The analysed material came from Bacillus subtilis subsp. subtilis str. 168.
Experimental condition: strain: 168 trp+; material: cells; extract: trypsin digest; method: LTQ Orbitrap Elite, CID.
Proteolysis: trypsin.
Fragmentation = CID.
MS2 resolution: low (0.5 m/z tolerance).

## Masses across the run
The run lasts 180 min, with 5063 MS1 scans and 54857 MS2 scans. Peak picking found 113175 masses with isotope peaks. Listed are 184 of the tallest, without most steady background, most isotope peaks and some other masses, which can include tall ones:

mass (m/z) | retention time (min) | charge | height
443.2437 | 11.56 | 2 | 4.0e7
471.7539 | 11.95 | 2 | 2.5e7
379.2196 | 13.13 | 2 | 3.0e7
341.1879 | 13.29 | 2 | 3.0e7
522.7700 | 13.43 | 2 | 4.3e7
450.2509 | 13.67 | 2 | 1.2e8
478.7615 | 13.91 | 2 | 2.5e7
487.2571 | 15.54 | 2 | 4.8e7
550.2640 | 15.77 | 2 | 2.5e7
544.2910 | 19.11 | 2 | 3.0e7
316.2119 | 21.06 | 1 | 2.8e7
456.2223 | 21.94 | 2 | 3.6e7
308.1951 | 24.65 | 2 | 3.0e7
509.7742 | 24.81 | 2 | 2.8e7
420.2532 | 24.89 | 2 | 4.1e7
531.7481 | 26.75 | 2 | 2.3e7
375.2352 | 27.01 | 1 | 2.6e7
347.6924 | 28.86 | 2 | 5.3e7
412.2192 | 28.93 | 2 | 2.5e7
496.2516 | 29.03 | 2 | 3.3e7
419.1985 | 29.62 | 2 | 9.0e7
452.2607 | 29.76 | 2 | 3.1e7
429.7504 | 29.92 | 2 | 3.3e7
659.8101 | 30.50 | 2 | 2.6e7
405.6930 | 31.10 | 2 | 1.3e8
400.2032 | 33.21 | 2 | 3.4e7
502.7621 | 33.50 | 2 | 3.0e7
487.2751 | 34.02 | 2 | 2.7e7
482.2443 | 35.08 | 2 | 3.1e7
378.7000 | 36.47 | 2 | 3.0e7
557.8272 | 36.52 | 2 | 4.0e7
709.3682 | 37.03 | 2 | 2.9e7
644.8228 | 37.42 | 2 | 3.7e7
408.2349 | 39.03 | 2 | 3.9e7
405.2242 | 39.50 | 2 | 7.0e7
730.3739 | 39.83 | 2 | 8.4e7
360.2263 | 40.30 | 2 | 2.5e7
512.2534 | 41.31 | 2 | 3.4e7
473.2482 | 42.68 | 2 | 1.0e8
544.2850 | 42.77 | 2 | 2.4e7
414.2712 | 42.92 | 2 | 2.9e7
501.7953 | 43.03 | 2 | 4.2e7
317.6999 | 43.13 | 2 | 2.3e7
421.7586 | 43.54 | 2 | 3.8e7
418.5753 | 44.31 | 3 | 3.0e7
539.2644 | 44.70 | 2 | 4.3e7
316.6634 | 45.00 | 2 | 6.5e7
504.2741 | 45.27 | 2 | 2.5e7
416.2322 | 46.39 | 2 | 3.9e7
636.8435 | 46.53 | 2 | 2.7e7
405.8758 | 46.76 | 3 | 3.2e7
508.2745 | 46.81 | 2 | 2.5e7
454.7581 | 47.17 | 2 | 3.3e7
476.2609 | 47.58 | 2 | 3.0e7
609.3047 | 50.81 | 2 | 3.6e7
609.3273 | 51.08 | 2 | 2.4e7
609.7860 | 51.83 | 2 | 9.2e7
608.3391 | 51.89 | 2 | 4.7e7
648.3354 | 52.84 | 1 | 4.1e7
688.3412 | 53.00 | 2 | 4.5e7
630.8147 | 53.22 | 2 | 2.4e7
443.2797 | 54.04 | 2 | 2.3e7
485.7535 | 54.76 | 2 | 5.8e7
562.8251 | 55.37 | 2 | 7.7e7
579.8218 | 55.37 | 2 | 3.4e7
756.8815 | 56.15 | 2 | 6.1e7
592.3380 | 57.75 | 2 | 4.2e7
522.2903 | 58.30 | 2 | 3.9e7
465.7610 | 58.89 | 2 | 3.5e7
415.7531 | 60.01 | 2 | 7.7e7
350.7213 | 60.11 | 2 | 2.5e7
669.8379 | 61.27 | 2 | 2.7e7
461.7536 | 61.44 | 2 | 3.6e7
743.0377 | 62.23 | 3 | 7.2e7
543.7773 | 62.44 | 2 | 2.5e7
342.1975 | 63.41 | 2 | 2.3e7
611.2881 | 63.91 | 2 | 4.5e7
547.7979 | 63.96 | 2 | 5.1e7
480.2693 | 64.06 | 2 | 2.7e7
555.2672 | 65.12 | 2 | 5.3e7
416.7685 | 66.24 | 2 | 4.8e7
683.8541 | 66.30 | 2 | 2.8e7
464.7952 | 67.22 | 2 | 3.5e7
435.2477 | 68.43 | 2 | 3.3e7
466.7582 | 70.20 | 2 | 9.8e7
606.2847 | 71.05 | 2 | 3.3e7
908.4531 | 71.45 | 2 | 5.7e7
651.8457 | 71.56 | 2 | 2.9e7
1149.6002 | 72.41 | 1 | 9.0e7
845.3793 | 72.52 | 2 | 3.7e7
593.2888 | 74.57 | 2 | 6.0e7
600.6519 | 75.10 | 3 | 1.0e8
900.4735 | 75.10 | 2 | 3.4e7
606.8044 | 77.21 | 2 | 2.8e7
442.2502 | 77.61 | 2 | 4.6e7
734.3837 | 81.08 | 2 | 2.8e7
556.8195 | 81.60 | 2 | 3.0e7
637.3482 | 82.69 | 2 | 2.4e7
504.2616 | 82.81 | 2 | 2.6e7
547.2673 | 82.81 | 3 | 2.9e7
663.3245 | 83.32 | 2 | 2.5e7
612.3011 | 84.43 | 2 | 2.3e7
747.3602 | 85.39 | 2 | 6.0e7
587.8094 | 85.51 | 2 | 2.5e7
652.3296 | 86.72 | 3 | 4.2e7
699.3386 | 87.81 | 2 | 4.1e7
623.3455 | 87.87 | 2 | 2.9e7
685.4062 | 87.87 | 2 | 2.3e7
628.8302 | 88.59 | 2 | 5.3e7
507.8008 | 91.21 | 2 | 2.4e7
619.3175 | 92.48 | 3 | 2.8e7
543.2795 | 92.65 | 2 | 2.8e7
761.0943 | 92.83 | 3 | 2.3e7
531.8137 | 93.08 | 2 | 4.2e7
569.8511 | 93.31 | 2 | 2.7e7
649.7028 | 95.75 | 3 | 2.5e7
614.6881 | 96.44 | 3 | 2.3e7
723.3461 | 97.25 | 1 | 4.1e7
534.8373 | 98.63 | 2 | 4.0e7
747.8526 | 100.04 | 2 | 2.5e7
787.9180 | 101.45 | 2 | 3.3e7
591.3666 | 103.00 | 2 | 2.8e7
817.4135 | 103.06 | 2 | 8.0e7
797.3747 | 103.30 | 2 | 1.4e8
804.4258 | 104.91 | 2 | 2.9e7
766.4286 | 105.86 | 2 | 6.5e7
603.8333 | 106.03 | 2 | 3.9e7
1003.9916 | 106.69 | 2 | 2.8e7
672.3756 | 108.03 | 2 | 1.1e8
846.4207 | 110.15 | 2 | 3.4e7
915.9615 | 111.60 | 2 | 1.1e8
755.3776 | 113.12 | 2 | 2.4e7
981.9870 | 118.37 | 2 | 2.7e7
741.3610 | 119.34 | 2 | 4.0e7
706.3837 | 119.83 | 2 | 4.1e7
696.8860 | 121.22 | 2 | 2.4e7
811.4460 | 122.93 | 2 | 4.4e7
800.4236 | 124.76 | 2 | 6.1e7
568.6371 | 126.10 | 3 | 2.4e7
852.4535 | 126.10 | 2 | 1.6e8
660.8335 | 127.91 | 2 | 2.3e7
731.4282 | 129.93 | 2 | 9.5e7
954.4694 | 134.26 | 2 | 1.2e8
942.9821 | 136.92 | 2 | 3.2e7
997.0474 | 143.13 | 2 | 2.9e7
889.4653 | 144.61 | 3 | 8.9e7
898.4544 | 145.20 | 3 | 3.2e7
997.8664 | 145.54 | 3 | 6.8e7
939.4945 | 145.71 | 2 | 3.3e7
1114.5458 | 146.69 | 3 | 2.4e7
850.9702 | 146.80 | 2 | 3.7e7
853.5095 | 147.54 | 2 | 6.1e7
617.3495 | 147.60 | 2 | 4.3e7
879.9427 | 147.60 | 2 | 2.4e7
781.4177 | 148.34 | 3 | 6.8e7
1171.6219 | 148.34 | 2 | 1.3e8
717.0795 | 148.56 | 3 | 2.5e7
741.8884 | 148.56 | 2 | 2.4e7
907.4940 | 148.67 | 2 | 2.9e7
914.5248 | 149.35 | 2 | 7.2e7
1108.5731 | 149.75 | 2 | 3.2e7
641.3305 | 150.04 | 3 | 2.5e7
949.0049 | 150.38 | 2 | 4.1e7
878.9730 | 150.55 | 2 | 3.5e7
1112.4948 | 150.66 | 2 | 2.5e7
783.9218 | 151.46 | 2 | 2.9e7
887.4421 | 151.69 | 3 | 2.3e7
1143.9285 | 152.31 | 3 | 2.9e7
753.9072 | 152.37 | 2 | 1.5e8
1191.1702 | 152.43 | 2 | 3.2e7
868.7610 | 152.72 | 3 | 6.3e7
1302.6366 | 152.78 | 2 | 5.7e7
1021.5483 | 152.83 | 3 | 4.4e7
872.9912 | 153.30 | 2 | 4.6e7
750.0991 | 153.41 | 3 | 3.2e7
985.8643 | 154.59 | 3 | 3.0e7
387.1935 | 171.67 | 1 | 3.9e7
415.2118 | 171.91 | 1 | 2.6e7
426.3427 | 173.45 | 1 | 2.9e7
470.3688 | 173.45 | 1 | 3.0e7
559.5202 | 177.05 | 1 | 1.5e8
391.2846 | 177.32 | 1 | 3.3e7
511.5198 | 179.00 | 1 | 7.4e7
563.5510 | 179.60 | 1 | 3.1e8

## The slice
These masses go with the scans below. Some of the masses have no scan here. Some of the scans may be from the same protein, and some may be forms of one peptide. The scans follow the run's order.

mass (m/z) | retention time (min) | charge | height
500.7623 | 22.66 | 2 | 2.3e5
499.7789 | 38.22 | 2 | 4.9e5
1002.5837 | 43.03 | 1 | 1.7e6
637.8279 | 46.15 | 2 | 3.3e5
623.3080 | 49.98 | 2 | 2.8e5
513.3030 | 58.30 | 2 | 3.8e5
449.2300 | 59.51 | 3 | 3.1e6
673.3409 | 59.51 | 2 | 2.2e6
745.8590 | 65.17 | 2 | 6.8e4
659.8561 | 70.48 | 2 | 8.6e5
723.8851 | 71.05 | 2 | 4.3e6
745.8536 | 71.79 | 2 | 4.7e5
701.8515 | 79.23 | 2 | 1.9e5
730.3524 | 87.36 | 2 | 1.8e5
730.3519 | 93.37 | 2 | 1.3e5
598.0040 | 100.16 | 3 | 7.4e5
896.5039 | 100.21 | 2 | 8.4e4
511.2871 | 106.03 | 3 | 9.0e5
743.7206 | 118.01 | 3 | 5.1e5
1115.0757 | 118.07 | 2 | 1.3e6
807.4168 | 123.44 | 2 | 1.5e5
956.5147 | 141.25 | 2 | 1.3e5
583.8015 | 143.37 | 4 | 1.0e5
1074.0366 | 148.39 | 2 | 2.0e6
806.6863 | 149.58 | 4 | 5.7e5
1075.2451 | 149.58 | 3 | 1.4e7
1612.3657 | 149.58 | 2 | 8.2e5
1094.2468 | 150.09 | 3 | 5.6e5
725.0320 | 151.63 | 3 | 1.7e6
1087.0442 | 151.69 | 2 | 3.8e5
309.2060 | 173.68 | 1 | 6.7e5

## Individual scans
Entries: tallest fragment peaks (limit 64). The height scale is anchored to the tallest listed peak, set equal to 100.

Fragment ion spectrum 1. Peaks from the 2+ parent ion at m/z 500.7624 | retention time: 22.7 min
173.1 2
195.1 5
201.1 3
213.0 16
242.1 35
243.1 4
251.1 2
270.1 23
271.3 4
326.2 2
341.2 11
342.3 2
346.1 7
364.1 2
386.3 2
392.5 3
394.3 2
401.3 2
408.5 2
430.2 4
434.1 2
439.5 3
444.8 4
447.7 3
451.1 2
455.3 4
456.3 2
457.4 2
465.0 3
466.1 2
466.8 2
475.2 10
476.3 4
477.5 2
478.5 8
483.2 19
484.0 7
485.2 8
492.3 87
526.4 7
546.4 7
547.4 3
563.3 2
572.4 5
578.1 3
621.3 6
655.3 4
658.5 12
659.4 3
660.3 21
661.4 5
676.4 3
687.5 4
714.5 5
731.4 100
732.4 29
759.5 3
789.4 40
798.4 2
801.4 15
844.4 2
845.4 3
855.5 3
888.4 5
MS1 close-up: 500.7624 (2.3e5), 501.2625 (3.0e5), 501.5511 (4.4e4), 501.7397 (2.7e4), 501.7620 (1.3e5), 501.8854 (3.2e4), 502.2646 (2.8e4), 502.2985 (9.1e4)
Best candidate: [Carbamidomethyl]-VIANAEGNR
Estimated confidence: favoured, 70%
From: Chaperone protein DnaK (dnaK, P17820), if the peptide is right
Peak annotations: 242.1 = a2+, 270.1 = b2+, 341.2 = b3+, 346.1 = y3+, 455.3 = b4+, 456.3 = b4+ M+1, 475.2 = y4+, 476.3 = y4+ M+1, 526.4 = b5+, 546.4 = y5+, 547.4 = y5+ M+1, 655.3 = b6+, 660.3 = y6+, 661.4 = y6+ M+1, 731.4 = y7+, 732.4 = y7+ M+1, 844.4 = y8+

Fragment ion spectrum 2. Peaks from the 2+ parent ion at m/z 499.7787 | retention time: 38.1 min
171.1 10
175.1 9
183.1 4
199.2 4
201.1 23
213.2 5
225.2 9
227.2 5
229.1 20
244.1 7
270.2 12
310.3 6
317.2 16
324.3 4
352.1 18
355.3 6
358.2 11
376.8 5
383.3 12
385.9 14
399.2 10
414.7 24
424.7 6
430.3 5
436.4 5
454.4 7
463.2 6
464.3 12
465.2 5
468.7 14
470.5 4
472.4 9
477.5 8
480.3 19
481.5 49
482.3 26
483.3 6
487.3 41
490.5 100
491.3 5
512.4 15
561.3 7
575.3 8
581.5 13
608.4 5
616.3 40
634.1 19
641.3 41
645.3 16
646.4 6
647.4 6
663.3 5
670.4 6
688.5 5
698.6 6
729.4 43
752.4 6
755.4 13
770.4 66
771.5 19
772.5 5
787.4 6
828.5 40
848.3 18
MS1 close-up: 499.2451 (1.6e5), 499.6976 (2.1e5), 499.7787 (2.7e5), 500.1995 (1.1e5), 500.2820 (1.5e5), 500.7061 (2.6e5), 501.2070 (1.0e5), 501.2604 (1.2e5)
Best candidate: VAVLEGGEPK
Estimated confidence: secure, 99%
From: Chaperone protein DnaK (dnaK, P17820)
Peak annotations: 171.1 = b2+, 227.2 = y2-NH3+, 270.2 = b3+, 383.3 = b4+, 414.7 = y8++, 430.3 = y4+, 487.3 = y5+, 490.5 = precursor-H2O++, 512.4 = b5+, 608.4 = b7-H2O+, 616.3 = y6+, 729.4 = y7+, 755.4 = b8+, 828.5 = y8+

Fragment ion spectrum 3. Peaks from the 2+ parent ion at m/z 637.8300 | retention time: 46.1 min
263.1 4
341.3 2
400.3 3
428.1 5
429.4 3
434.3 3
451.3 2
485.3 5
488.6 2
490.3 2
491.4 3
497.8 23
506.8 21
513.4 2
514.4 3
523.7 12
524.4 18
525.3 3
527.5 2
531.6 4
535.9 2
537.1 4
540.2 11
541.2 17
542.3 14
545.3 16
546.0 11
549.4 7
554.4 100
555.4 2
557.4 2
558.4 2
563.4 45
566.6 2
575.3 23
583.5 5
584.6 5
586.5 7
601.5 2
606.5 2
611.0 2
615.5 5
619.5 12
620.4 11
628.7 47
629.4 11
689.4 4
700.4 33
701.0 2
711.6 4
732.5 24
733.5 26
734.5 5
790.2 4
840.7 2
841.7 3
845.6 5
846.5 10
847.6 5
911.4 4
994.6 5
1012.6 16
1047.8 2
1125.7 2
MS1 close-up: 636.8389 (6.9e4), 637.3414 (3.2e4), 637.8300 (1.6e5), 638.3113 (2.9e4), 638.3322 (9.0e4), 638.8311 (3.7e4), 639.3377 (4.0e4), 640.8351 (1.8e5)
Best candidate: RQSITNPNTIM
Estimated confidence: secure, 99%
From: Chaperone protein DnaK (dnaK, P17820)
Peak annotations: 263.1 = y2+, 485.3 = b4+, 506.8 = b9++, 554.4 = b10-H2O++, 557.4 = y5-H2O+, 563.4 = b10++, 575.3 = y5+, 586.5 = b5+, 628.7 = precursor-H2O++, 689.4 = y6+, 700.4 = b6+, 911.4 = b8+, 994.6 = b9-H2O+, 1012.6 = b9+, 1125.7 = b10+

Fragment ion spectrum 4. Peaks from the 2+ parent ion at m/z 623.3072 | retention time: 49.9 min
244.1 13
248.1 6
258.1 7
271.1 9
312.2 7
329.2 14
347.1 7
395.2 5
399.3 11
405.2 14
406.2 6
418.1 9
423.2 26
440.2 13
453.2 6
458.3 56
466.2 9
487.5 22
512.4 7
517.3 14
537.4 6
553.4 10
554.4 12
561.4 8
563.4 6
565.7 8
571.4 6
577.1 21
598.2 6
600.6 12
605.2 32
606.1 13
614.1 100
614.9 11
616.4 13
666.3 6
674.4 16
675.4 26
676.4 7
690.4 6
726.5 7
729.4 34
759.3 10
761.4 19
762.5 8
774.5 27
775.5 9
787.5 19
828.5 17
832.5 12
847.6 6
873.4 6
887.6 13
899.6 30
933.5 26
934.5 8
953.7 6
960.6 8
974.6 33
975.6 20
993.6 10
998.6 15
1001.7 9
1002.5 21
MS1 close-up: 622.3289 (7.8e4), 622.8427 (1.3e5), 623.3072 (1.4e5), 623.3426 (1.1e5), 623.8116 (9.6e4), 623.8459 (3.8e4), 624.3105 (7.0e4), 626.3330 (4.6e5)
Relative to scan 2, the neutral mass is about 247.06 Da heavier. Shared peaks include that scan's y6+, y7+ and y8+. Moved by the same mass: scan 2's b2+ to 418.1 (b4+ here), b3+ to 517.3 (b5+ here), b5+ to 759.3 (b7+ here), b8+ to 1002.5 (b10+ here).
Best candidate: SC[Carbamidomethyl]VAVLEGGEPK
Estimated confidence: probable, 90%
From: Chaperone protein DnaK (dnaK, P17820)
Peak annotations: 244.1 = y2+, 248.1 = b2+, 329.2 = b3-H2O+, 347.1 = b3+, 418.1 = b4+, 517.3 = b5+, 614.1 = precursor-H2O++, 616.4 = y6+, 729.4 = y7+, 759.3 = b7+, 828.5 = y8+, 873.4 = b9+, 899.6 = y9+, 998.6 = y10+, 1002.5 = b10+

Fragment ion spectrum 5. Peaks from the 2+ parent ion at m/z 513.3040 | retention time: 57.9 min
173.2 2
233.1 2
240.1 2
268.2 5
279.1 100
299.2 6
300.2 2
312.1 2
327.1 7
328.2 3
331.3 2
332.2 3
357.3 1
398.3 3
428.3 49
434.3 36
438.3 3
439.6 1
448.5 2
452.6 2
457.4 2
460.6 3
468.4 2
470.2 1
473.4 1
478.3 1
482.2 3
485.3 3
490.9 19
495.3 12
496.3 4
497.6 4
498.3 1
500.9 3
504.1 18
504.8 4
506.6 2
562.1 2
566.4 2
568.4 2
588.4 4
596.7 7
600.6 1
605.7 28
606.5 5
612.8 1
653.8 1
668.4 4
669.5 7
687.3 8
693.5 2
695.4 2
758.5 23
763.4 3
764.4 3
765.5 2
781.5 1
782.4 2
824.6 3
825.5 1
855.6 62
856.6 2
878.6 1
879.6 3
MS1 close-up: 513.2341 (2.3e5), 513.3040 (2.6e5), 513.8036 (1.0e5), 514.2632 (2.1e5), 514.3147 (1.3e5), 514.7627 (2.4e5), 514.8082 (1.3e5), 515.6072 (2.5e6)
Best candidate: [Carbamidomethyl]-IPAVQEAIK
Estimated confidence: probable, 85%
From: Chaperone protein DnaK (dnaK, P17820)
Peak annotations: 240.1 = a2+, 268.2 = b2+, 428.3 = y8++, 438.3 = b4+, 504.1 = precursor-H2O++, 588.4 = y5+, 669.5 = y6-H2O+, 687.3 = y6+, 758.5 = y7+, 855.6 = y8+, 856.6 = y8+ M+1, 879.6 = b8+

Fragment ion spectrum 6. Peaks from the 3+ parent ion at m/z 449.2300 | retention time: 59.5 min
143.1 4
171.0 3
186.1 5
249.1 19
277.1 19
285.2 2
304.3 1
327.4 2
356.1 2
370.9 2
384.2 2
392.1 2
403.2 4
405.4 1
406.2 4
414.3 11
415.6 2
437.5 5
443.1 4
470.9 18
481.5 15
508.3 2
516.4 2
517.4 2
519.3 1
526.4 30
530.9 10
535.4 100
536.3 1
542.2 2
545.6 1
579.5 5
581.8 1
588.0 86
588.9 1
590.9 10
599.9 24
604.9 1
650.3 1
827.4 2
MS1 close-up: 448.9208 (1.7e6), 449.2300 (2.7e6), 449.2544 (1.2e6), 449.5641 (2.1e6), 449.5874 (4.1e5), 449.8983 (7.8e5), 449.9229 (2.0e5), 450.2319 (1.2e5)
Best candidate: FEELSSHLVER
Estimated confidence: secure, 99%
From: Chaperone protein DnaK (dnaK, P17820)
Peak annotations: 249.1 = a2+, 277.1 = b2+, 370.9 = y6++, 403.2 = y3+, 406.2 = b3+, 414.3 = y7++, 470.9 = y8++, 516.4 = y4+, 519.3 = b4+, 526.4 = y9-H2O++, 535.4 = y9++, 590.9 = y10-H2O++, 599.9 = y10++, 827.4 = y7+

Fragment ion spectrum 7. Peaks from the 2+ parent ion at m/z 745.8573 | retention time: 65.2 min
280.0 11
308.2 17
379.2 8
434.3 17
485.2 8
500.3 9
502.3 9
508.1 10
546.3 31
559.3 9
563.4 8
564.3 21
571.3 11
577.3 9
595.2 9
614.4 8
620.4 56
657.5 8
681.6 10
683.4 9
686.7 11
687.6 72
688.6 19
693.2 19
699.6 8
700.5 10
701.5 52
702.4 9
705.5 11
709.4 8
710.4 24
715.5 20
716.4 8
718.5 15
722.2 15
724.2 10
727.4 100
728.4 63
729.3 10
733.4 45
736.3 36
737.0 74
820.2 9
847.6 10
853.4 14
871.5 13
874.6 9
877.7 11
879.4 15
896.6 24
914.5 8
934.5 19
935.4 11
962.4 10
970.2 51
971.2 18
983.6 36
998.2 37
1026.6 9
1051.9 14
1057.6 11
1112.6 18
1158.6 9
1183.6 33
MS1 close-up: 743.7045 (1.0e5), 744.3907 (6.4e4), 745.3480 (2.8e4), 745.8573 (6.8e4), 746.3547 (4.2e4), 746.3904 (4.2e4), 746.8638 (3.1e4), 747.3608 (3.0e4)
Best candidate: [Carbamidomethyl]-SYAESYLGETVSK
Estimated confidence: uncertain, 40%
From: Chaperone protein DnaK (dnaK, P17820), if the peptide is right
Peak annotations: 308.2 = b2+, 379.2 = b3+, 434.3 = y4+, 508.1 = b4+, 563.4 = y5+, 577.3 = b5-H2O+, 595.2 = b5+, 620.4 = y6+, 715.5 = y7-H2O+, 733.4 = y7+, 737.0 = precursor-H2O++, 853.4 = b7-H2O+, 871.5 = b7+, 896.6 = y8+, 983.6 = y9+, 1057.6 = b9+, 1112.6 = y10+, 1158.6 = b10+, 1183.6 = y11+

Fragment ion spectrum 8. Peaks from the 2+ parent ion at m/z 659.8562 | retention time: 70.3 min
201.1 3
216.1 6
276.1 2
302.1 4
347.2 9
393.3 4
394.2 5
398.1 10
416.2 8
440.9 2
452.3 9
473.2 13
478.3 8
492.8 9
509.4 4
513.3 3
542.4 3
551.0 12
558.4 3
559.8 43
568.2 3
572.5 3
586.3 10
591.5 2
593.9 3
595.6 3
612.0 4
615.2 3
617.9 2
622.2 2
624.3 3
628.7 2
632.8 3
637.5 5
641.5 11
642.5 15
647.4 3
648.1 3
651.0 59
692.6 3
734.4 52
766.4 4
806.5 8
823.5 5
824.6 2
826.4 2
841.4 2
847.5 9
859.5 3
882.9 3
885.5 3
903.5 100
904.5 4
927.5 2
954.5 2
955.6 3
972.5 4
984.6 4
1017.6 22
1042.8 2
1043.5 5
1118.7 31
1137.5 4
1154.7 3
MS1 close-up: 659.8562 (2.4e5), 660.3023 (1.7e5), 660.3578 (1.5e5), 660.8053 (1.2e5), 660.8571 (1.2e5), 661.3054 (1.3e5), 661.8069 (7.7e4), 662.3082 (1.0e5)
Best candidate: SITNPNTIMSIK
Estimated confidence: secure, 99%
From: Chaperone protein DnaK (dnaK, P17820)
Peak annotations: 201.1 = b2+, 302.1 = b3+, 347.2 = y3+, 398.1 = b4-H2O+, 416.2 = b4+, 452.3 = y8++, 478.3 = y4+, 509.4 = y9++, 513.3 = b5+, 551.0 = y10-H2O++, 559.8 = y10++, 591.5 = y5+, 651.0 = precursor-H2O++, 806.5 = y7+, 823.5 = b8-H2O+, 824.6 = b8-H2O+ M+1, 841.4 = b8+, 885.5 = y8-H2O+, 903.5 = y8+, 904.5 = y8+ M+1, 954.5 = b9-H2O+, 955.6 = b9-NH3+, 972.5 = b9+, 1017.6 = y9+, 1118.7 = y10+, 1154.7 = b11-H2O+

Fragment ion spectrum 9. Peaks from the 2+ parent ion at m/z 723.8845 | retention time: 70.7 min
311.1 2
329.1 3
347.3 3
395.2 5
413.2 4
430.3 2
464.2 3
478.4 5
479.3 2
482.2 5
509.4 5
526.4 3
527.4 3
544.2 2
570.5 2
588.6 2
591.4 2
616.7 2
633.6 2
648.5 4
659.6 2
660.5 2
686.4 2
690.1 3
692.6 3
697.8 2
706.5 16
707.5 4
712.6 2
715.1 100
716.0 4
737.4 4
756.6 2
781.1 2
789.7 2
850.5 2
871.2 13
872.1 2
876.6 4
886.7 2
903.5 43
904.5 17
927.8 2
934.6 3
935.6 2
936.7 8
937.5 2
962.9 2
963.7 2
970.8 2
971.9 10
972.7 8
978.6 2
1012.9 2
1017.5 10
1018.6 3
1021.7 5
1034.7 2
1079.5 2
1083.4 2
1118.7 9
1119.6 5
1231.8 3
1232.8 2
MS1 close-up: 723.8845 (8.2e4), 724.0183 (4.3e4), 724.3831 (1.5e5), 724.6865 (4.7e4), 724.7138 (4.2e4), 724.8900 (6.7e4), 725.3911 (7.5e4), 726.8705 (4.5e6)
Compared with scan 8, the neutral mass is about 128.06 Da heavier. Shared peaks include that scan's y3+, y4+, y8+, y9+, y9++ and y10+. Shifted by that mass: that scan's b3+ to 430.3 (b4+ here), b4+ to 544.2 (b5+ here).
Best candidate: QSITNPNTIMSIK
Estimated confidence: secure, 99%
From: Chaperone protein DnaK (dnaK, P17820)
Peak annotations: 347.3 = y3+, 413.2 = b4-NH3+, 430.3 = b4+, 478.4 = y4+, 479.3 = y4+ M+1, 509.4 = y9++, 526.4 = b5-H2O+, 544.2 = b5+, 692.6 = y6+, 715.1 = precursor-H2O++, 737.4 = b7-H2O+, 903.5 = y8+, 904.5 = y8+ M+1, 1017.5 = y9+, 1018.6 = y9+ M+1, 1118.7 = y10+, 1119.6 = y10+ M+1, 1231.8 = y11+, 1232.8 = y11+ M+1

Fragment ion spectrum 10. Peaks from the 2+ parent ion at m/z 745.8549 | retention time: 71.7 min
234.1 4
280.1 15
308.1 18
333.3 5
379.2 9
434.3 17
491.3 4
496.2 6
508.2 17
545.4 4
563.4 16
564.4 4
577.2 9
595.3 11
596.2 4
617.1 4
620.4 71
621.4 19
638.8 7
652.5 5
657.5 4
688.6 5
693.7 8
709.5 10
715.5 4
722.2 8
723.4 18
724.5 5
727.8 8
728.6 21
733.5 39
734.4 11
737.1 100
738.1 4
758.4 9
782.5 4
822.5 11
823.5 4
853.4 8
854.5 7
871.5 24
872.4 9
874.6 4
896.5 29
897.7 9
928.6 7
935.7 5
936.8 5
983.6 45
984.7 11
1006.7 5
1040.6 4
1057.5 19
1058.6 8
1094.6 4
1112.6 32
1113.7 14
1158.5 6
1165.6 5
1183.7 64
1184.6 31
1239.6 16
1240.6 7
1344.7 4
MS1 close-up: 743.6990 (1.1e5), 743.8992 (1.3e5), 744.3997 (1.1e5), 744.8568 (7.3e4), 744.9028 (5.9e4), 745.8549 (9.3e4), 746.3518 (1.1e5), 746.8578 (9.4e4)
Best candidate: [Carbamidomethyl]-SYAESYLGETVSK
Estimated confidence: uncertain, 55%
From: Chaperone protein DnaK (dnaK, P17820), if the peptide is right
Peak annotations: 234.1 = y2+, 280.1 = a2+, 308.1 = b2+, 333.3 = y3+, 379.2 = b3+, 434.3 = y4+, 508.2 = b4+, 545.4 = y5-H2O+, 563.4 = y5+, 564.4 = y5+ M+1, 577.2 = b5-H2O+, 595.3 = b5+, 596.2 = b5+ M+1, 620.4 = y6+, 621.4 = y6+ M+1, 715.5 = y7-H2O+, 733.5 = y7+, 734.4 = y7+ M+1, 737.1 = precursor-H2O++, 758.4 = b6+, 853.4 = b7-H2O+, 871.5 = b7+, 872.4 = b7+ M+1, 896.5 = y8+, 897.7 = y8+ M+1, 928.6 = b8+, 983.6 = y9+, 984.7 = y9+ M+1, 1057.5 = b9+, 1058.6 = b9+ M+1, 1094.6 = y10-H2O+, 1112.6 = y10+, 1113.7 = y10+ M+1, 1158.5 = b10+, 1165.6 = y11-H2O+, 1183.7 = y11+, 1184.6 = y11+ M+1, 1239.6 = b11-H2O+, 1240.6 = b11-H2O+ M+1, 1344.7 = b12+

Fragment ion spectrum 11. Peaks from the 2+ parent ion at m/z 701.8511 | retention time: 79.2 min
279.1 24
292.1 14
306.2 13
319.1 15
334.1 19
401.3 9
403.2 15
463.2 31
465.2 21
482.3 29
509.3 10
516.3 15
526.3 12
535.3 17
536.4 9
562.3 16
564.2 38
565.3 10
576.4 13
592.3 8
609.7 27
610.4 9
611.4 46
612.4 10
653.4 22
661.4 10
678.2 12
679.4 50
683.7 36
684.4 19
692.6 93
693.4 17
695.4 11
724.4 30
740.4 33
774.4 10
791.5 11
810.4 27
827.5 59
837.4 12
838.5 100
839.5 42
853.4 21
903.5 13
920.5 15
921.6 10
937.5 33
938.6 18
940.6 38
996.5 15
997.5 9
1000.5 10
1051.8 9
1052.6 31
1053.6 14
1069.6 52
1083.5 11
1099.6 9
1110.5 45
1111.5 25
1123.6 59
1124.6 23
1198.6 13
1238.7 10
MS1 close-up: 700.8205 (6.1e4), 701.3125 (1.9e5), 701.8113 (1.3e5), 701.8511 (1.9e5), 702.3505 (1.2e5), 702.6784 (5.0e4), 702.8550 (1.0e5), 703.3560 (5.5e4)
Relative to scan 6, this peptide measures about 57.02 Da heavier. Shared peaks include scan 6's y3+, y4+, y7+ and y9++. Shifted by that mass: scan 6's b2+ to 334.1, b3+ to 463.2, b4+ to 576.4.
Best candidate: [Carbamidomethyl]-FEELSSHLVER
Estimated confidence: uncertain, 55%
Also possible: FE[Carbamidomethyl]ELSSHLVER (outside chance, 15%)
From: Chaperone protein DnaK (dnaK, P17820), if the peptide is right
Peak annotations (top candidate): 306.2 = a2+, 334.1 = b2+, 403.2 = y3+, 463.2 = b3+, 516.3 = y4+, 535.3 = y9++, 576.4 = b4+, 653.4 = y5+, 692.6 = precursor-H2O++, 740.4 = y6+, 827.5 = y7+, 940.6 = y8+, 1000.5 = b8+, 1052.6 = y9-NH3+, 1053.6 = y9-NH3+ M+1, 1069.6 = y9+, 1099.6 = b9+, 1198.6 = y10+

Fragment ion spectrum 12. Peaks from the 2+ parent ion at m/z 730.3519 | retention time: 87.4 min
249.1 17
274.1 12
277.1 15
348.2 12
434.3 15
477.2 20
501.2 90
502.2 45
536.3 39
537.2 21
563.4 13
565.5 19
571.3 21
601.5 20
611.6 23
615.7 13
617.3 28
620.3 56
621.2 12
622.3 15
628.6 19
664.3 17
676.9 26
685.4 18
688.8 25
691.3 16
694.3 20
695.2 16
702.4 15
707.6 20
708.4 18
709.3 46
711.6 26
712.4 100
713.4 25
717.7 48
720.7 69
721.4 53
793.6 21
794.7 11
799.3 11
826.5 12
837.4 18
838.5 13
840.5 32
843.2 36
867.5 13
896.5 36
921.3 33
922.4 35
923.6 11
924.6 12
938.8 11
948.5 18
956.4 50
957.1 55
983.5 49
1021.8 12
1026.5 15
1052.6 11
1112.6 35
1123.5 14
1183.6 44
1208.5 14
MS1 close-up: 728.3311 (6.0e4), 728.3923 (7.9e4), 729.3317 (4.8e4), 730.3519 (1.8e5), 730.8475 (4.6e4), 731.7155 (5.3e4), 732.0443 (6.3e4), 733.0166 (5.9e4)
Best candidate: [Delta:H(2)C(2)]-SYAESYLGETVSK
Estimated confidence: uncertain, 60%
From: Chaperone protein DnaK (dnaK, P17820), if the peptide is right
Peak annotations: 249.1 = a2+, 277.1 = b2+, 348.2 = b3+, 434.3 = y4+, 477.2 = b4+, 536.3 = a5+, 563.4 = y5+, 620.3 = y6+, 621.2 = y6+ M+1, 709.3 = b6-H2O+, 721.4 = precursor-H2O++, 840.5 = b7+, 896.5 = y8+, 983.5 = y9+, 1026.5 = b9+, 1112.6 = y10+, 1183.6 = y11+, 1208.5 = b11-H2O+

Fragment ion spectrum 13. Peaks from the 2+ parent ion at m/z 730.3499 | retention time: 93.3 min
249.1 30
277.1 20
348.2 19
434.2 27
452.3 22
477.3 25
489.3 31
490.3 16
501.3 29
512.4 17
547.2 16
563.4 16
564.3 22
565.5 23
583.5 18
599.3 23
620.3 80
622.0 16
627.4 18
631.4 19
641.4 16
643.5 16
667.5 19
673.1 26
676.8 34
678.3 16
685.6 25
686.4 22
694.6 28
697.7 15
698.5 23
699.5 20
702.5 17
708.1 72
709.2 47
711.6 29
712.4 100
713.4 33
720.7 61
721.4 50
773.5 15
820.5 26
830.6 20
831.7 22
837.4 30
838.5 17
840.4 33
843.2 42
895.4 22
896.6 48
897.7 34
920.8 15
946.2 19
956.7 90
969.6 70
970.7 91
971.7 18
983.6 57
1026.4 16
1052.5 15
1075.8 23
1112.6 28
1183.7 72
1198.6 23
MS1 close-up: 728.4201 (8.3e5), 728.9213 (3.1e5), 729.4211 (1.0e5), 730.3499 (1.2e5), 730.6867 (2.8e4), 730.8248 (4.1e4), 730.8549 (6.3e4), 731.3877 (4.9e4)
Best candidate: [Delta:H(2)C(2)]-SYAESYLGETVSK
Estimated confidence: favoured, 70%
From: Chaperone protein DnaK (dnaK, P17820), if the peptide is right
Peak annotations: 249.1 = a2+, 277.1 = b2+, 348.2 = b3+, 434.2 = y4+, 477.3 = b4+, 563.4 = y5+, 564.3 = b5+, 620.3 = y6+, 721.4 = precursor-H2O++, 840.4 = b7+, 896.6 = y8+, 897.7 = y8+ M+1, 983.6 = y9+, 1026.4 = b9+, 1112.6 = y10+, 1183.7 = y11+

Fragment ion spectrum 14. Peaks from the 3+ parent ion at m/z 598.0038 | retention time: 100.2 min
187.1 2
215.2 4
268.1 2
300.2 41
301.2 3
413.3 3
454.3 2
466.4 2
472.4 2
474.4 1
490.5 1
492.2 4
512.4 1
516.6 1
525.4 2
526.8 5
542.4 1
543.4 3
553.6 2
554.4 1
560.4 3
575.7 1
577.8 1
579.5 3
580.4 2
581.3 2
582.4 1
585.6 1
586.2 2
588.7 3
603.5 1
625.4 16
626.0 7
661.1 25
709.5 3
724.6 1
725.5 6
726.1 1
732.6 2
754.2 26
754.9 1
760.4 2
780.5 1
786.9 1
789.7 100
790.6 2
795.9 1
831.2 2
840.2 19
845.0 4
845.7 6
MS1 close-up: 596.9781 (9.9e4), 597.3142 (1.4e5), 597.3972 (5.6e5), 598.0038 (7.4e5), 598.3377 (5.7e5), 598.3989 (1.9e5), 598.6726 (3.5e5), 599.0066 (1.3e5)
Best candidate: ITAGEAGPLHLELTLTR
Estimated confidence: secure, 99%
From: Chaperone protein DnaK (dnaK, P17820)
Peak annotations: 215.2 = b2+, 454.3 = b5-H2O+, 492.2 = y8++, 525.4 = b6-H2O+, 526.8 = y15+++, 543.4 = b6+, 625.4 = y11++, 661.1 = y12++, 725.5 = y13++, 732.6 = y6+, 754.2 = y14++, 789.7 = y15++, 831.2 = y16-H2O++, 840.2 = y16++, 845.7 = y7+

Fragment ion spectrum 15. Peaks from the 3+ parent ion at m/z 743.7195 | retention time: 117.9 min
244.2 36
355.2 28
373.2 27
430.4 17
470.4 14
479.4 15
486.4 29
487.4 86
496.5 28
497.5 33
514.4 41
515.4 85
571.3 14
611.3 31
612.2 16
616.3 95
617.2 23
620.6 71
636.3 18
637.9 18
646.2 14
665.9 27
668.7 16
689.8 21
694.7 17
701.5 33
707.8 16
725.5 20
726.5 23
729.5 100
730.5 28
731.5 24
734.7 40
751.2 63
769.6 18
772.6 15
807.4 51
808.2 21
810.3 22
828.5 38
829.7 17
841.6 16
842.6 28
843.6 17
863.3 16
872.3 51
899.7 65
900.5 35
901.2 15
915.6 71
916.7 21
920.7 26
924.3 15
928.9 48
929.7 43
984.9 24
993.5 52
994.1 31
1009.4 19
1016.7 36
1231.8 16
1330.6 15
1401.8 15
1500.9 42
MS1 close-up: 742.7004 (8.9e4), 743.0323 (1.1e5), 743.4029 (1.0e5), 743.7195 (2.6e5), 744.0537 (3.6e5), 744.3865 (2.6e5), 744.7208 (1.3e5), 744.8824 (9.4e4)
Compared with scan 4, this peptide measures about 983.54 Da heavier. Shared peaks include scan 4's y2+, y7+, y8+ and y9+. Moved by the same mass: that scan's b2+ to 1231.8 (b12+ here), b4+ to 1401.8 (b14+ here), b5+ to 1500.9 (b15+ here).
Best candidate: VIGIDLGTTNSC[Carbamidomethyl]VAVLEGGEPK
Estimated confidence: secure, 99%
From: Chaperone protein DnaK (dnaK, P17820)
Peak annotations: 244.2 = y2+, 373.2 = y3+, 430.4 = y4+, 470.4 = a5+ or y5-NH3+, 487.4 = y5+, 616.3 = y6+ or b12++, 665.9 = b13++, 701.5 = b14++, 729.5 = y7+, 730.5 = y7+ M+1, 751.2 = b15++, 769.6 = b8+, 772.6 = y15-H2O++, 807.4 = b16++, 810.3 = y16++, 828.5 = y8+, 829.7 = y8+ M+1, 842.6 = a9+, 863.3 = b17-H2O++, 872.3 = b17++, 899.7 = y9+, 924.3 = y18++, 928.9 = b19++, 993.5 = b20++, 1009.4 = y20++, 1231.8 = b12+, 1401.8 = b14+, 1500.9 = b15+

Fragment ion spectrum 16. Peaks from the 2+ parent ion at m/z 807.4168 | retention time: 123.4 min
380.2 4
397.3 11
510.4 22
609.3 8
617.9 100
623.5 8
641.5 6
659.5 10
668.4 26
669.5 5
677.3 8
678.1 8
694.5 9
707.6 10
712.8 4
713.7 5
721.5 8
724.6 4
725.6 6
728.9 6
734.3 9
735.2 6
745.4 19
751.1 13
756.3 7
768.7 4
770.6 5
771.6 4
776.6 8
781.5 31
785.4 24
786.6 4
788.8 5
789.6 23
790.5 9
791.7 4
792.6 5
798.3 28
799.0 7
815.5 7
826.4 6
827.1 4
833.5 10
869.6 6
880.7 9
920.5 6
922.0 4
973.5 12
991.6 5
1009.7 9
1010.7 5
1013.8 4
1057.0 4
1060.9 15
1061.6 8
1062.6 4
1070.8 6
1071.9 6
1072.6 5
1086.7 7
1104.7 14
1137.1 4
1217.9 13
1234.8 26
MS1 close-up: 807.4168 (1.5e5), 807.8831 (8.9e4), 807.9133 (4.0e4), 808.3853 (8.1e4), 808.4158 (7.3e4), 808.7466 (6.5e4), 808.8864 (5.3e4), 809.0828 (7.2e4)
Best candidate: DYTPQEVSAIILQH
Estimated confidence: probable, 90%
From: Chaperone protein DnaK (dnaK, P17820)
Peak annotations: 397.3 = y3+, 510.4 = y4+, 617.9 = y11++, 623.5 = y5+, 659.5 = y12-H2O++, 668.4 = y12++, 694.5 = y6+, 734.3 = b6+, 781.5 = y7+, 798.3 = precursor-H2O++, 815.5 = b7-H2O+, 833.5 = b7+, 880.7 = y8+, 920.5 = b8+, 973.5 = b9-H2O+, 1009.7 = y9+, 1010.7 = y9+ M+1, 1086.7 = b10-H2O+, 1104.7 = b10+, 1217.9 = b11+ or y11-NH3+, 1234.8 = y11+

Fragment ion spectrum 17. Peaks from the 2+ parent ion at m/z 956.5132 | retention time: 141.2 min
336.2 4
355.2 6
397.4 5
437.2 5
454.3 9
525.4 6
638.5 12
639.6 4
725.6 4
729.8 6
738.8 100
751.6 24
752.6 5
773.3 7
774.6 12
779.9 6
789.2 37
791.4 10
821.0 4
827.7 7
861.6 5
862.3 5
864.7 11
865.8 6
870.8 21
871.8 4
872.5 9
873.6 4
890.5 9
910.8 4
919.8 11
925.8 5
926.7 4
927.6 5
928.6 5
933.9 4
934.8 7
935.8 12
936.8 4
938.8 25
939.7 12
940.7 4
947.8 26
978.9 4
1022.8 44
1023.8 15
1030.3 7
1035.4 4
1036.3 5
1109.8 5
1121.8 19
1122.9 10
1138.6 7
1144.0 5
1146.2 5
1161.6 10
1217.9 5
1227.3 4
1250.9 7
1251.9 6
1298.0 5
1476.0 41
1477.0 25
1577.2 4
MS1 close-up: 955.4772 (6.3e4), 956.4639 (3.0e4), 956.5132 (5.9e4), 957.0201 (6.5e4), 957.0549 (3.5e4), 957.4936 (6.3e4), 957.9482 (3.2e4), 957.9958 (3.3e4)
Best candidate: [Carbamidomethyl]-DYTPQEVSAIILQHLK
Estimated confidence: favoured, 70%
Also possible: D[Carbamidomethyl]YTPQEVSAIILQHLK (outside chance, 15%)
From: Chaperone protein DnaK (dnaK, P17820)
Peak annotations (top candidate): 336.2 = b2+, 397.4 = y3+, 437.2 = b3+, 525.4 = y4+, 638.5 = y5+, 639.6 = y5+ M+1, 738.8 = y13++, 751.6 = y6+, 752.6 = y6+ M+1, 774.6 = b6-NH3+, 789.2 = y14++, 791.4 = b6+, 864.7 = y7+, 865.8 = y7+ M+1, 870.8 = y15++, 872.5 = b7-H2O+, 890.5 = b7+, 935.8 = y8+, 936.8 = y8+ M+1, 947.8 = precursor-H2O++, 1022.8 = y9+, 1023.8 = y9+ M+1, 1121.8 = y10+, 1122.9 = y10+ M+1, 1161.6 = b10+, 1250.9 = y11+, 1251.9 = y11+ M+1, 1476.0 = y13+, 1477.0 = y13+ M+1

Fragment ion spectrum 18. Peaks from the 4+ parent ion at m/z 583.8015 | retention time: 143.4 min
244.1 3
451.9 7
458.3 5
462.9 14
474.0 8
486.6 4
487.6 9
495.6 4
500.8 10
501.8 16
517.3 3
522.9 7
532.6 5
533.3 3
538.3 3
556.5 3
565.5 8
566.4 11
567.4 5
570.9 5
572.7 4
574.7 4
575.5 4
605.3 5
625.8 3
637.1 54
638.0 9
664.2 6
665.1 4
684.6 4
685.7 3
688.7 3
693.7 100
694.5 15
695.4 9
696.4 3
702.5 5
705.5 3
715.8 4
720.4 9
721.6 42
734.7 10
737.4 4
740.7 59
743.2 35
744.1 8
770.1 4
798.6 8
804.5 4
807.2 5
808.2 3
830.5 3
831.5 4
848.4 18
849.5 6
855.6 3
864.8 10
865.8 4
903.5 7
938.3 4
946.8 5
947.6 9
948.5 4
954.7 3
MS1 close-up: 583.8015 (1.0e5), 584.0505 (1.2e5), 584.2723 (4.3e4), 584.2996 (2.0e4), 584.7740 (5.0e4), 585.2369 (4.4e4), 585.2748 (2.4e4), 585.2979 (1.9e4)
Best candidate: LGGDDFDQVIIDH[Carbamidomethyl]LVSEFKK
Estimated confidence: uncertain, 60%
From: Chaperone protein DnaK (dnaK, P17820), if the peptide is right
Peak annotations: 458.3 = b5+, 462.9 = y11+++, 605.3 = b6+, 637.1 = y10++, 693.7 = y11++, 720.4 = b7+, 721.6 = y18+++, 737.4 = y6+, 740.7 = y19+++, 743.2 = y12++, 798.6 = b14++, 807.2 = y13++, 848.4 = b8+, 849.5 = b8+ M+1, 864.8 = y14++, 938.3 = y15++

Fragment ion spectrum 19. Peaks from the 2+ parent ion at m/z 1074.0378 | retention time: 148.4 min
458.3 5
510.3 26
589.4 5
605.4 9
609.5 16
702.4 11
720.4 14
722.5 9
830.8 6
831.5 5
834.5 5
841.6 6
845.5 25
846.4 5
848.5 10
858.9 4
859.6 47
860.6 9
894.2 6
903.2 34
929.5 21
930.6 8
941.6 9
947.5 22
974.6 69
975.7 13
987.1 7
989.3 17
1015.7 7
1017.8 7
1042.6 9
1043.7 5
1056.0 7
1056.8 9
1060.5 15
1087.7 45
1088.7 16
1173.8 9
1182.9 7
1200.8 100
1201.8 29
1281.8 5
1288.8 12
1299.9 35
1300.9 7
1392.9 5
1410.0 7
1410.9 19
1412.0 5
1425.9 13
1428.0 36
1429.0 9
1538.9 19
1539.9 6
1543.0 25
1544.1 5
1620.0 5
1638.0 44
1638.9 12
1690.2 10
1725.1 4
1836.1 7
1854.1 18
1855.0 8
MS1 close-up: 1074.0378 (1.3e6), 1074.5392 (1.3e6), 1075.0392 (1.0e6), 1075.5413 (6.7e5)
Best candidate: LGGDDFDQVIIDHLVSEFK
Estimated confidence: secure, 99%
From: Chaperone protein DnaK (dnaK, P17820)
Peak annotations: 458.3 = b5+, 510.3 = y4+, 605.4 = b6+, 609.5 = y5+, 702.4 = b7-H2O+, 720.4 = b7+, 722.5 = y6+, 831.5 = b8-NH3+, 841.6 = y7-H2O+, 845.5 = y14++, 848.5 = b8+, 859.6 = y7+, 860.6 = y7+ M+1, 894.2 = y15-H2O++, 903.2 = y15++, 929.5 = b9-H2O+, 947.5 = b9+, 974.6 = y8+, 975.7 = y8+ M+1, 989.3 = y17++, 1017.8 = y18++, 1042.6 = b10-H2O+, 1087.7 = y9+, 1088.7 = y9+ M+1, 1173.8 = b11+, 1182.9 = y10-H2O+, 1200.8 = y10+, 1201.8 = y10+ M+1, 1281.8 = y11-H2O+, 1288.8 = b12+, 1299.9 = y11+, 1300.9 = y11+ M+1, 1410.0 = y12-H2O+, 1410.9 = y12-NH3+, 1412.0 = y12-NH3+ M+1, 1425.9 = b13+, 1428.0 = y12+, 1429.0 = y12+ M+1, 1538.9 = b14+, 1539.9 = b14+ M+1, 1543.0 = y13+, 1544.1 = y13+ M+1, 1620.0 = b15-H2O+, 1638.0 = b15+, 1638.9 = b15+ M+1, 1690.2 = y14+, 1725.1 = b16+, 1836.1 = b17-H2O+, 1854.1 = b17+, 1855.0 = b17+ M+1

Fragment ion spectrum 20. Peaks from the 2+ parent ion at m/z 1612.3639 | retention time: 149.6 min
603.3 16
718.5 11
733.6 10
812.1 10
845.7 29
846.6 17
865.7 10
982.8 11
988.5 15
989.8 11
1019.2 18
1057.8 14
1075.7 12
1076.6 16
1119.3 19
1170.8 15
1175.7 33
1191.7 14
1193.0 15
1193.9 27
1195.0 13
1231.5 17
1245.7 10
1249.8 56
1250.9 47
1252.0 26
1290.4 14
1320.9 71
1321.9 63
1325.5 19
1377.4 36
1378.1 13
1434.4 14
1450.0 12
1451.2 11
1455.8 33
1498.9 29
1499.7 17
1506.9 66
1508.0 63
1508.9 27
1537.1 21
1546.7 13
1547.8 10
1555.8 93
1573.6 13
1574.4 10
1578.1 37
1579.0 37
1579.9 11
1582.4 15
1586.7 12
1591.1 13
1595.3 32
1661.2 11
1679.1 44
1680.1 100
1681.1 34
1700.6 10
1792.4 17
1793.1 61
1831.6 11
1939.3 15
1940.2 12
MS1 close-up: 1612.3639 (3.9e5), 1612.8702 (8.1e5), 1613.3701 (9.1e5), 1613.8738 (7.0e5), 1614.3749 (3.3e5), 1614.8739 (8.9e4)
Best candidate: DLSGVSSTQISLPFITAGEAGPLHLELTLTR
Estimated confidence: probable, 90%
From: Chaperone protein DnaK (dnaK, P17820)
Peak annotations: 845.7 = y7+, 846.6 = y7+ M+1, 982.8 = y8+, 988.5 = b10+, 1057.8 = b11-H2O+, 1075.7 = b11+, 1170.8 = b12-H2O+, 1249.8 = y11+, 1250.9 = y11+ M+1, 1320.9 = y12+, 1321.9 = y12+ M+1, 1450.0 = y13+, 1451.2 = y13+ M+1, 1506.9 = y14+, 1508.0 = y14+ M+1, 1578.1 = y15+, 1579.0 = y15+ M+1, 1679.1 = y16+, 1939.3 = y18+, 1940.2 = y18+ M+1

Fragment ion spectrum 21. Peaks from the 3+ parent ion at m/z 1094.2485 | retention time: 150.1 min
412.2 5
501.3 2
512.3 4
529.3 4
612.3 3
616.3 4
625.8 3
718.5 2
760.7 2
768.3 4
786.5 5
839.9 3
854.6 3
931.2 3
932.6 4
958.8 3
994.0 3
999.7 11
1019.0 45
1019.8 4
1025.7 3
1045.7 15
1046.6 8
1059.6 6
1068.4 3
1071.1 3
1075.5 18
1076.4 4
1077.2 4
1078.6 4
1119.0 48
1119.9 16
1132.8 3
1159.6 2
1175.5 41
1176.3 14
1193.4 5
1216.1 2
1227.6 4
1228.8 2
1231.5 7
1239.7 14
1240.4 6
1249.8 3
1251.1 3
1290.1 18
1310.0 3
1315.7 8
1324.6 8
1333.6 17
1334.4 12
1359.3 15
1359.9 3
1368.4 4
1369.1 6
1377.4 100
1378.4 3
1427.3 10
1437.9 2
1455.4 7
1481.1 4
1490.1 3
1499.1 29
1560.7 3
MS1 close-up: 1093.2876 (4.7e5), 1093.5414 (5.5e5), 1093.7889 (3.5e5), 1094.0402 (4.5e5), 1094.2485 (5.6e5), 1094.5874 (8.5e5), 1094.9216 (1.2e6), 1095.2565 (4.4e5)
Best candidate: [Carbamidomethyl]-DLSGVSSTQISLPFITAGEAGPLHLELTLTR
Estimated confidence: outside chance, 35%
From: Chaperone protein DnaK (dnaK, P17820), if the peptide is right
Peak annotations: 412.2 = b4-H2O+, 529.3 = b5+, 616.3 = b6+, 839.9 = y16++, 932.6 = b9+, 999.7 = y29+++, 1019.0 = y19++, 1075.5 = y20++, 1078.6 = y9-NH3+, 1119.0 = y21++, 1175.5 = y22++, 1227.6 = b12-H2O+, 1249.8 = y11+, 1290.1 = y24++, 1333.6 = y25++

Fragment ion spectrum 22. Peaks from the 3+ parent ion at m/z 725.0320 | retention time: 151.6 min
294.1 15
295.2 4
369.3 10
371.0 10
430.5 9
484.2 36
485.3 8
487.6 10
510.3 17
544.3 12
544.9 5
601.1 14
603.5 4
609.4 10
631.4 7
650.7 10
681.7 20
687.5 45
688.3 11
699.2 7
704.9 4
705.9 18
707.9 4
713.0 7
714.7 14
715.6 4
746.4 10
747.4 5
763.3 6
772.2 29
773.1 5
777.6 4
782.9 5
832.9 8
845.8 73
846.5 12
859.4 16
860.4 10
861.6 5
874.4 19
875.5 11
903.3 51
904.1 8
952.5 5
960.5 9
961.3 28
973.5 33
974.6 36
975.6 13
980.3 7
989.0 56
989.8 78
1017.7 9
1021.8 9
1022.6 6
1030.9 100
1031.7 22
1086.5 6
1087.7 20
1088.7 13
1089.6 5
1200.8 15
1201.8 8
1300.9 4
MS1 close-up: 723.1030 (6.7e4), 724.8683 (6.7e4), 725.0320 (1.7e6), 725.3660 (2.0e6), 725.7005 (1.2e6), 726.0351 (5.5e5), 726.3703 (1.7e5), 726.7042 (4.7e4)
Compared with scan 19, the neutral mass is about 26.01 Da heavier. Shared peaks include that scan's y7+, y8+, y9+, y10+, y14++, y15++, y17++ and y18++. Shifted by that mass: scan 19's b5+ to 484.2, b6+ to 631.4, b7+ to 746.4, b8+ to 874.4, b9+ to 973.5.
Best candidate: [Delta:H(2)C(2)]-LGGDDFDQVIIDHLVSEFK
Estimated confidence: probable, 90%
From: Chaperone protein DnaK (dnaK, P17820)
Peak annotations: 294.1 = y2+, 369.3 = b4+, 430.5 = y7++, 484.2 = b5+, 485.3 = b5+ M+1, 487.6 = b9++, 510.3 = y4+, 601.1 = y10++, 609.4 = y5+, 631.4 = b6+, 650.7 = y11++, 714.7 = y12++, 746.4 = b7+, 747.4 = b7+ M+1, 772.2 = y13++, 782.9 = b14++, 845.8 = y14++, 859.4 = y7+, 860.4 = y7+ M+1, 874.4 = b8+, 875.5 = b8+ M+1, 903.3 = y15++, 960.5 = y16++, 973.5 = b9+, 974.6 = y8+, 975.6 = y8+ M+1, 989.0 = y17++, 1017.7 = y18++, 1086.5 = b10+, 1087.7 = y9+, 1088.7 = y9+ M+1, 1200.8 = y10+, 1201.8 = y10+ M+1

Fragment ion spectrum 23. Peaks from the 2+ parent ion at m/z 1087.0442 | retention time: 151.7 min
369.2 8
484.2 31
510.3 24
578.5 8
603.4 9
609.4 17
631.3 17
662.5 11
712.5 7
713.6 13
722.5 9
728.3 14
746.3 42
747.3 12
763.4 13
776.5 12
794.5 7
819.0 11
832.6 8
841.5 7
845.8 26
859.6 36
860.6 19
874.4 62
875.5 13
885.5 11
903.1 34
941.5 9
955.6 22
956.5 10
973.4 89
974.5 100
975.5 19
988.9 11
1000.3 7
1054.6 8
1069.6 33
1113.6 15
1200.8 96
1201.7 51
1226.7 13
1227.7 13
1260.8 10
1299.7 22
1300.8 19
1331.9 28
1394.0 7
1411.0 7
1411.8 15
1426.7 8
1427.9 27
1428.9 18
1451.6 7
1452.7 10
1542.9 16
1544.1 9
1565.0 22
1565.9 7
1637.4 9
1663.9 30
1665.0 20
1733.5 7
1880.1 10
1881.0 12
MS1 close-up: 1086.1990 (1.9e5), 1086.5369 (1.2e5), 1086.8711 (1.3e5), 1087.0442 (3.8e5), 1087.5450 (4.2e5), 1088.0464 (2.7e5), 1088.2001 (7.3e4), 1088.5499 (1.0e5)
The same neutral mass as scan 22, in a different charge state and at about the same time. Recurring here: that scan's b9+, y4+, y5+, y7+, y8+, y10+, y14++ and y15++.
Best candidate: [Delta:H(2)C(2)]-LGGDDFDQVIIDHLVSEFK
Estimated confidence: probable, 90%
From: Chaperone protein DnaK (dnaK, P17820)
Peak annotations: 369.2 = b4+, 484.2 = b5+, 510.3 = y4+, 609.4 = y5+, 631.3 = b6+, 722.5 = y6+, 728.3 = b7-H2O+, 746.3 = b7+, 747.3 = b7+ M+1, 832.6 = b15++, 841.5 = y7-H2O+, 845.8 = y14++, 859.6 = y7+, 860.6 = y7+ M+1, 874.4 = b8+, 875.5 = b8+ M+1, 903.1 = y15++, 955.6 = b9-H2O+, 973.4 = b9+, 974.5 = y8+, 975.5 = y8+ M+1, 1069.6 = b10-NH3+ or y9-H2O+, 1200.8 = y10+, 1201.7 = y10+ M+1, 1299.7 = y11+, 1300.8 = y11+ M+1, 1411.0 = y12-NH3+, 1427.9 = y12+, 1428.9 = y12+ M+1, 1451.6 = b13+, 1542.9 = y13+, 1544.1 = y13+ M+1, 1663.9 = b15+, 1665.0 = b15+ M+1, 1880.1 = b17+, 1881.0 = b17+ M+1

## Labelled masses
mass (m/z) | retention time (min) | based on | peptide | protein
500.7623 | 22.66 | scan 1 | [Carbamidomethyl]-VIANAEGNR (uncertain) | dnaK, if the peptide is right
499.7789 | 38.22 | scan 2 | VAVLEGGEPK | dnaK
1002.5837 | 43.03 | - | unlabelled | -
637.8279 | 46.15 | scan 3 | RQSITNPNTIM | dnaK
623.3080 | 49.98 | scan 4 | SC[Carbamidomethyl]VAVLEGGEPK | dnaK
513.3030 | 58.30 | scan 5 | [Carbamidomethyl]-IPAVQEAIK | dnaK
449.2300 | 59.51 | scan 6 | FEELSSHLVER | dnaK
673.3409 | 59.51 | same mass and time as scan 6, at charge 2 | FEELSSHLVER | dnaK
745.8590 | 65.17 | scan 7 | [Carbamidomethyl]-SYAESYLGETVSK (only a guess) | dnaK, if the peptide is right
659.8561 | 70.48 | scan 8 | SITNPNTIMSIK | dnaK
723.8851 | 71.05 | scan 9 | QSITNPNTIMSIK | dnaK
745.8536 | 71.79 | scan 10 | [Carbamidomethyl]-SYAESYLGETVSK (uncertain) | dnaK, if the peptide is right
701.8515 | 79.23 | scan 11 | [Carbamidomethyl]-FEELSSHLVER (uncertain) | dnaK, if the peptide is right
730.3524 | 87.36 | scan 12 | [Delta:H(2)C(2)]-SYAESYLGETVSK (uncertain) | dnaK, if the peptide is right
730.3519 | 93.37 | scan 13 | [Delta:H(2)C(2)]-SYAESYLGETVSK (uncertain) | dnaK, if the peptide is right
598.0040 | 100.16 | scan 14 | ITAGEAGPLHLELTLTR | dnaK
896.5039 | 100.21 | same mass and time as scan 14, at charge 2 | ITAGEAGPLHLELTLTR | dnaK
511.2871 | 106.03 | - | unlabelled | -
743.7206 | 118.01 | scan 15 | VIGIDLGTTNSC[Carbamidomethyl]VAVLEGGEPK | dnaK
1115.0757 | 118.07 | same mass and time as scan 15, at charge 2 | VIGIDLGTTNSC[Carbamidomethyl]VAVLEGGEPK | dnaK
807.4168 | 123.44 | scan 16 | DYTPQEVSAIILQH | dnaK
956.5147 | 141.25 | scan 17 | [Carbamidomethyl]-DYTPQEVSAIILQHLK (site uncertain) | dnaK
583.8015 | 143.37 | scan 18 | LGGDDFDQVIIDH[Carbamidomethyl]LVSEFKK (uncertain) | dnaK, if the peptide is right
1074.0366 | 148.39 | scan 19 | LGGDDFDQVIIDHLVSEFK | dnaK
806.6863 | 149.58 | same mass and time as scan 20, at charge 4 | DLSGVSSTQISLPFITAGEAGPLHLELTLTR | dnaK
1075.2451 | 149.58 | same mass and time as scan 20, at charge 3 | DLSGVSSTQISLPFITAGEAGPLHLELTLTR | dnaK
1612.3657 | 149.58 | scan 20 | DLSGVSSTQISLPFITAGEAGPLHLELTLTR | dnaK
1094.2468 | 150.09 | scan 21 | [Carbamidomethyl]-DLSGVSSTQISLPFITAGEAGPLHLELTLTR (only a guess) | dnaK, if the peptide is right
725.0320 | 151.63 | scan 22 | [Delta:H(2)C(2)]-LGGDDFDQVIIDHLVSEFK | dnaK
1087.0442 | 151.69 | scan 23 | [Delta:H(2)C(2)]-LGGDDFDQVIIDHLVSEFK | dnaK
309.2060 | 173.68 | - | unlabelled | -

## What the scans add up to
- Scans 2, 3, 4, 5, 6, 8, 9, 14, 15, 16, 17, 19, 20, 22 and 23: 13 peptides of Chaperone protein DnaK (dnaK, P17820). These scans cover residues 4-25, 55-68, 83-98, 197-215, 242-272, 275-285 and 316-324 of its 611 residues. Scans 1, 7, 10, 11, 12, 13, 18 and 21 may belong here too.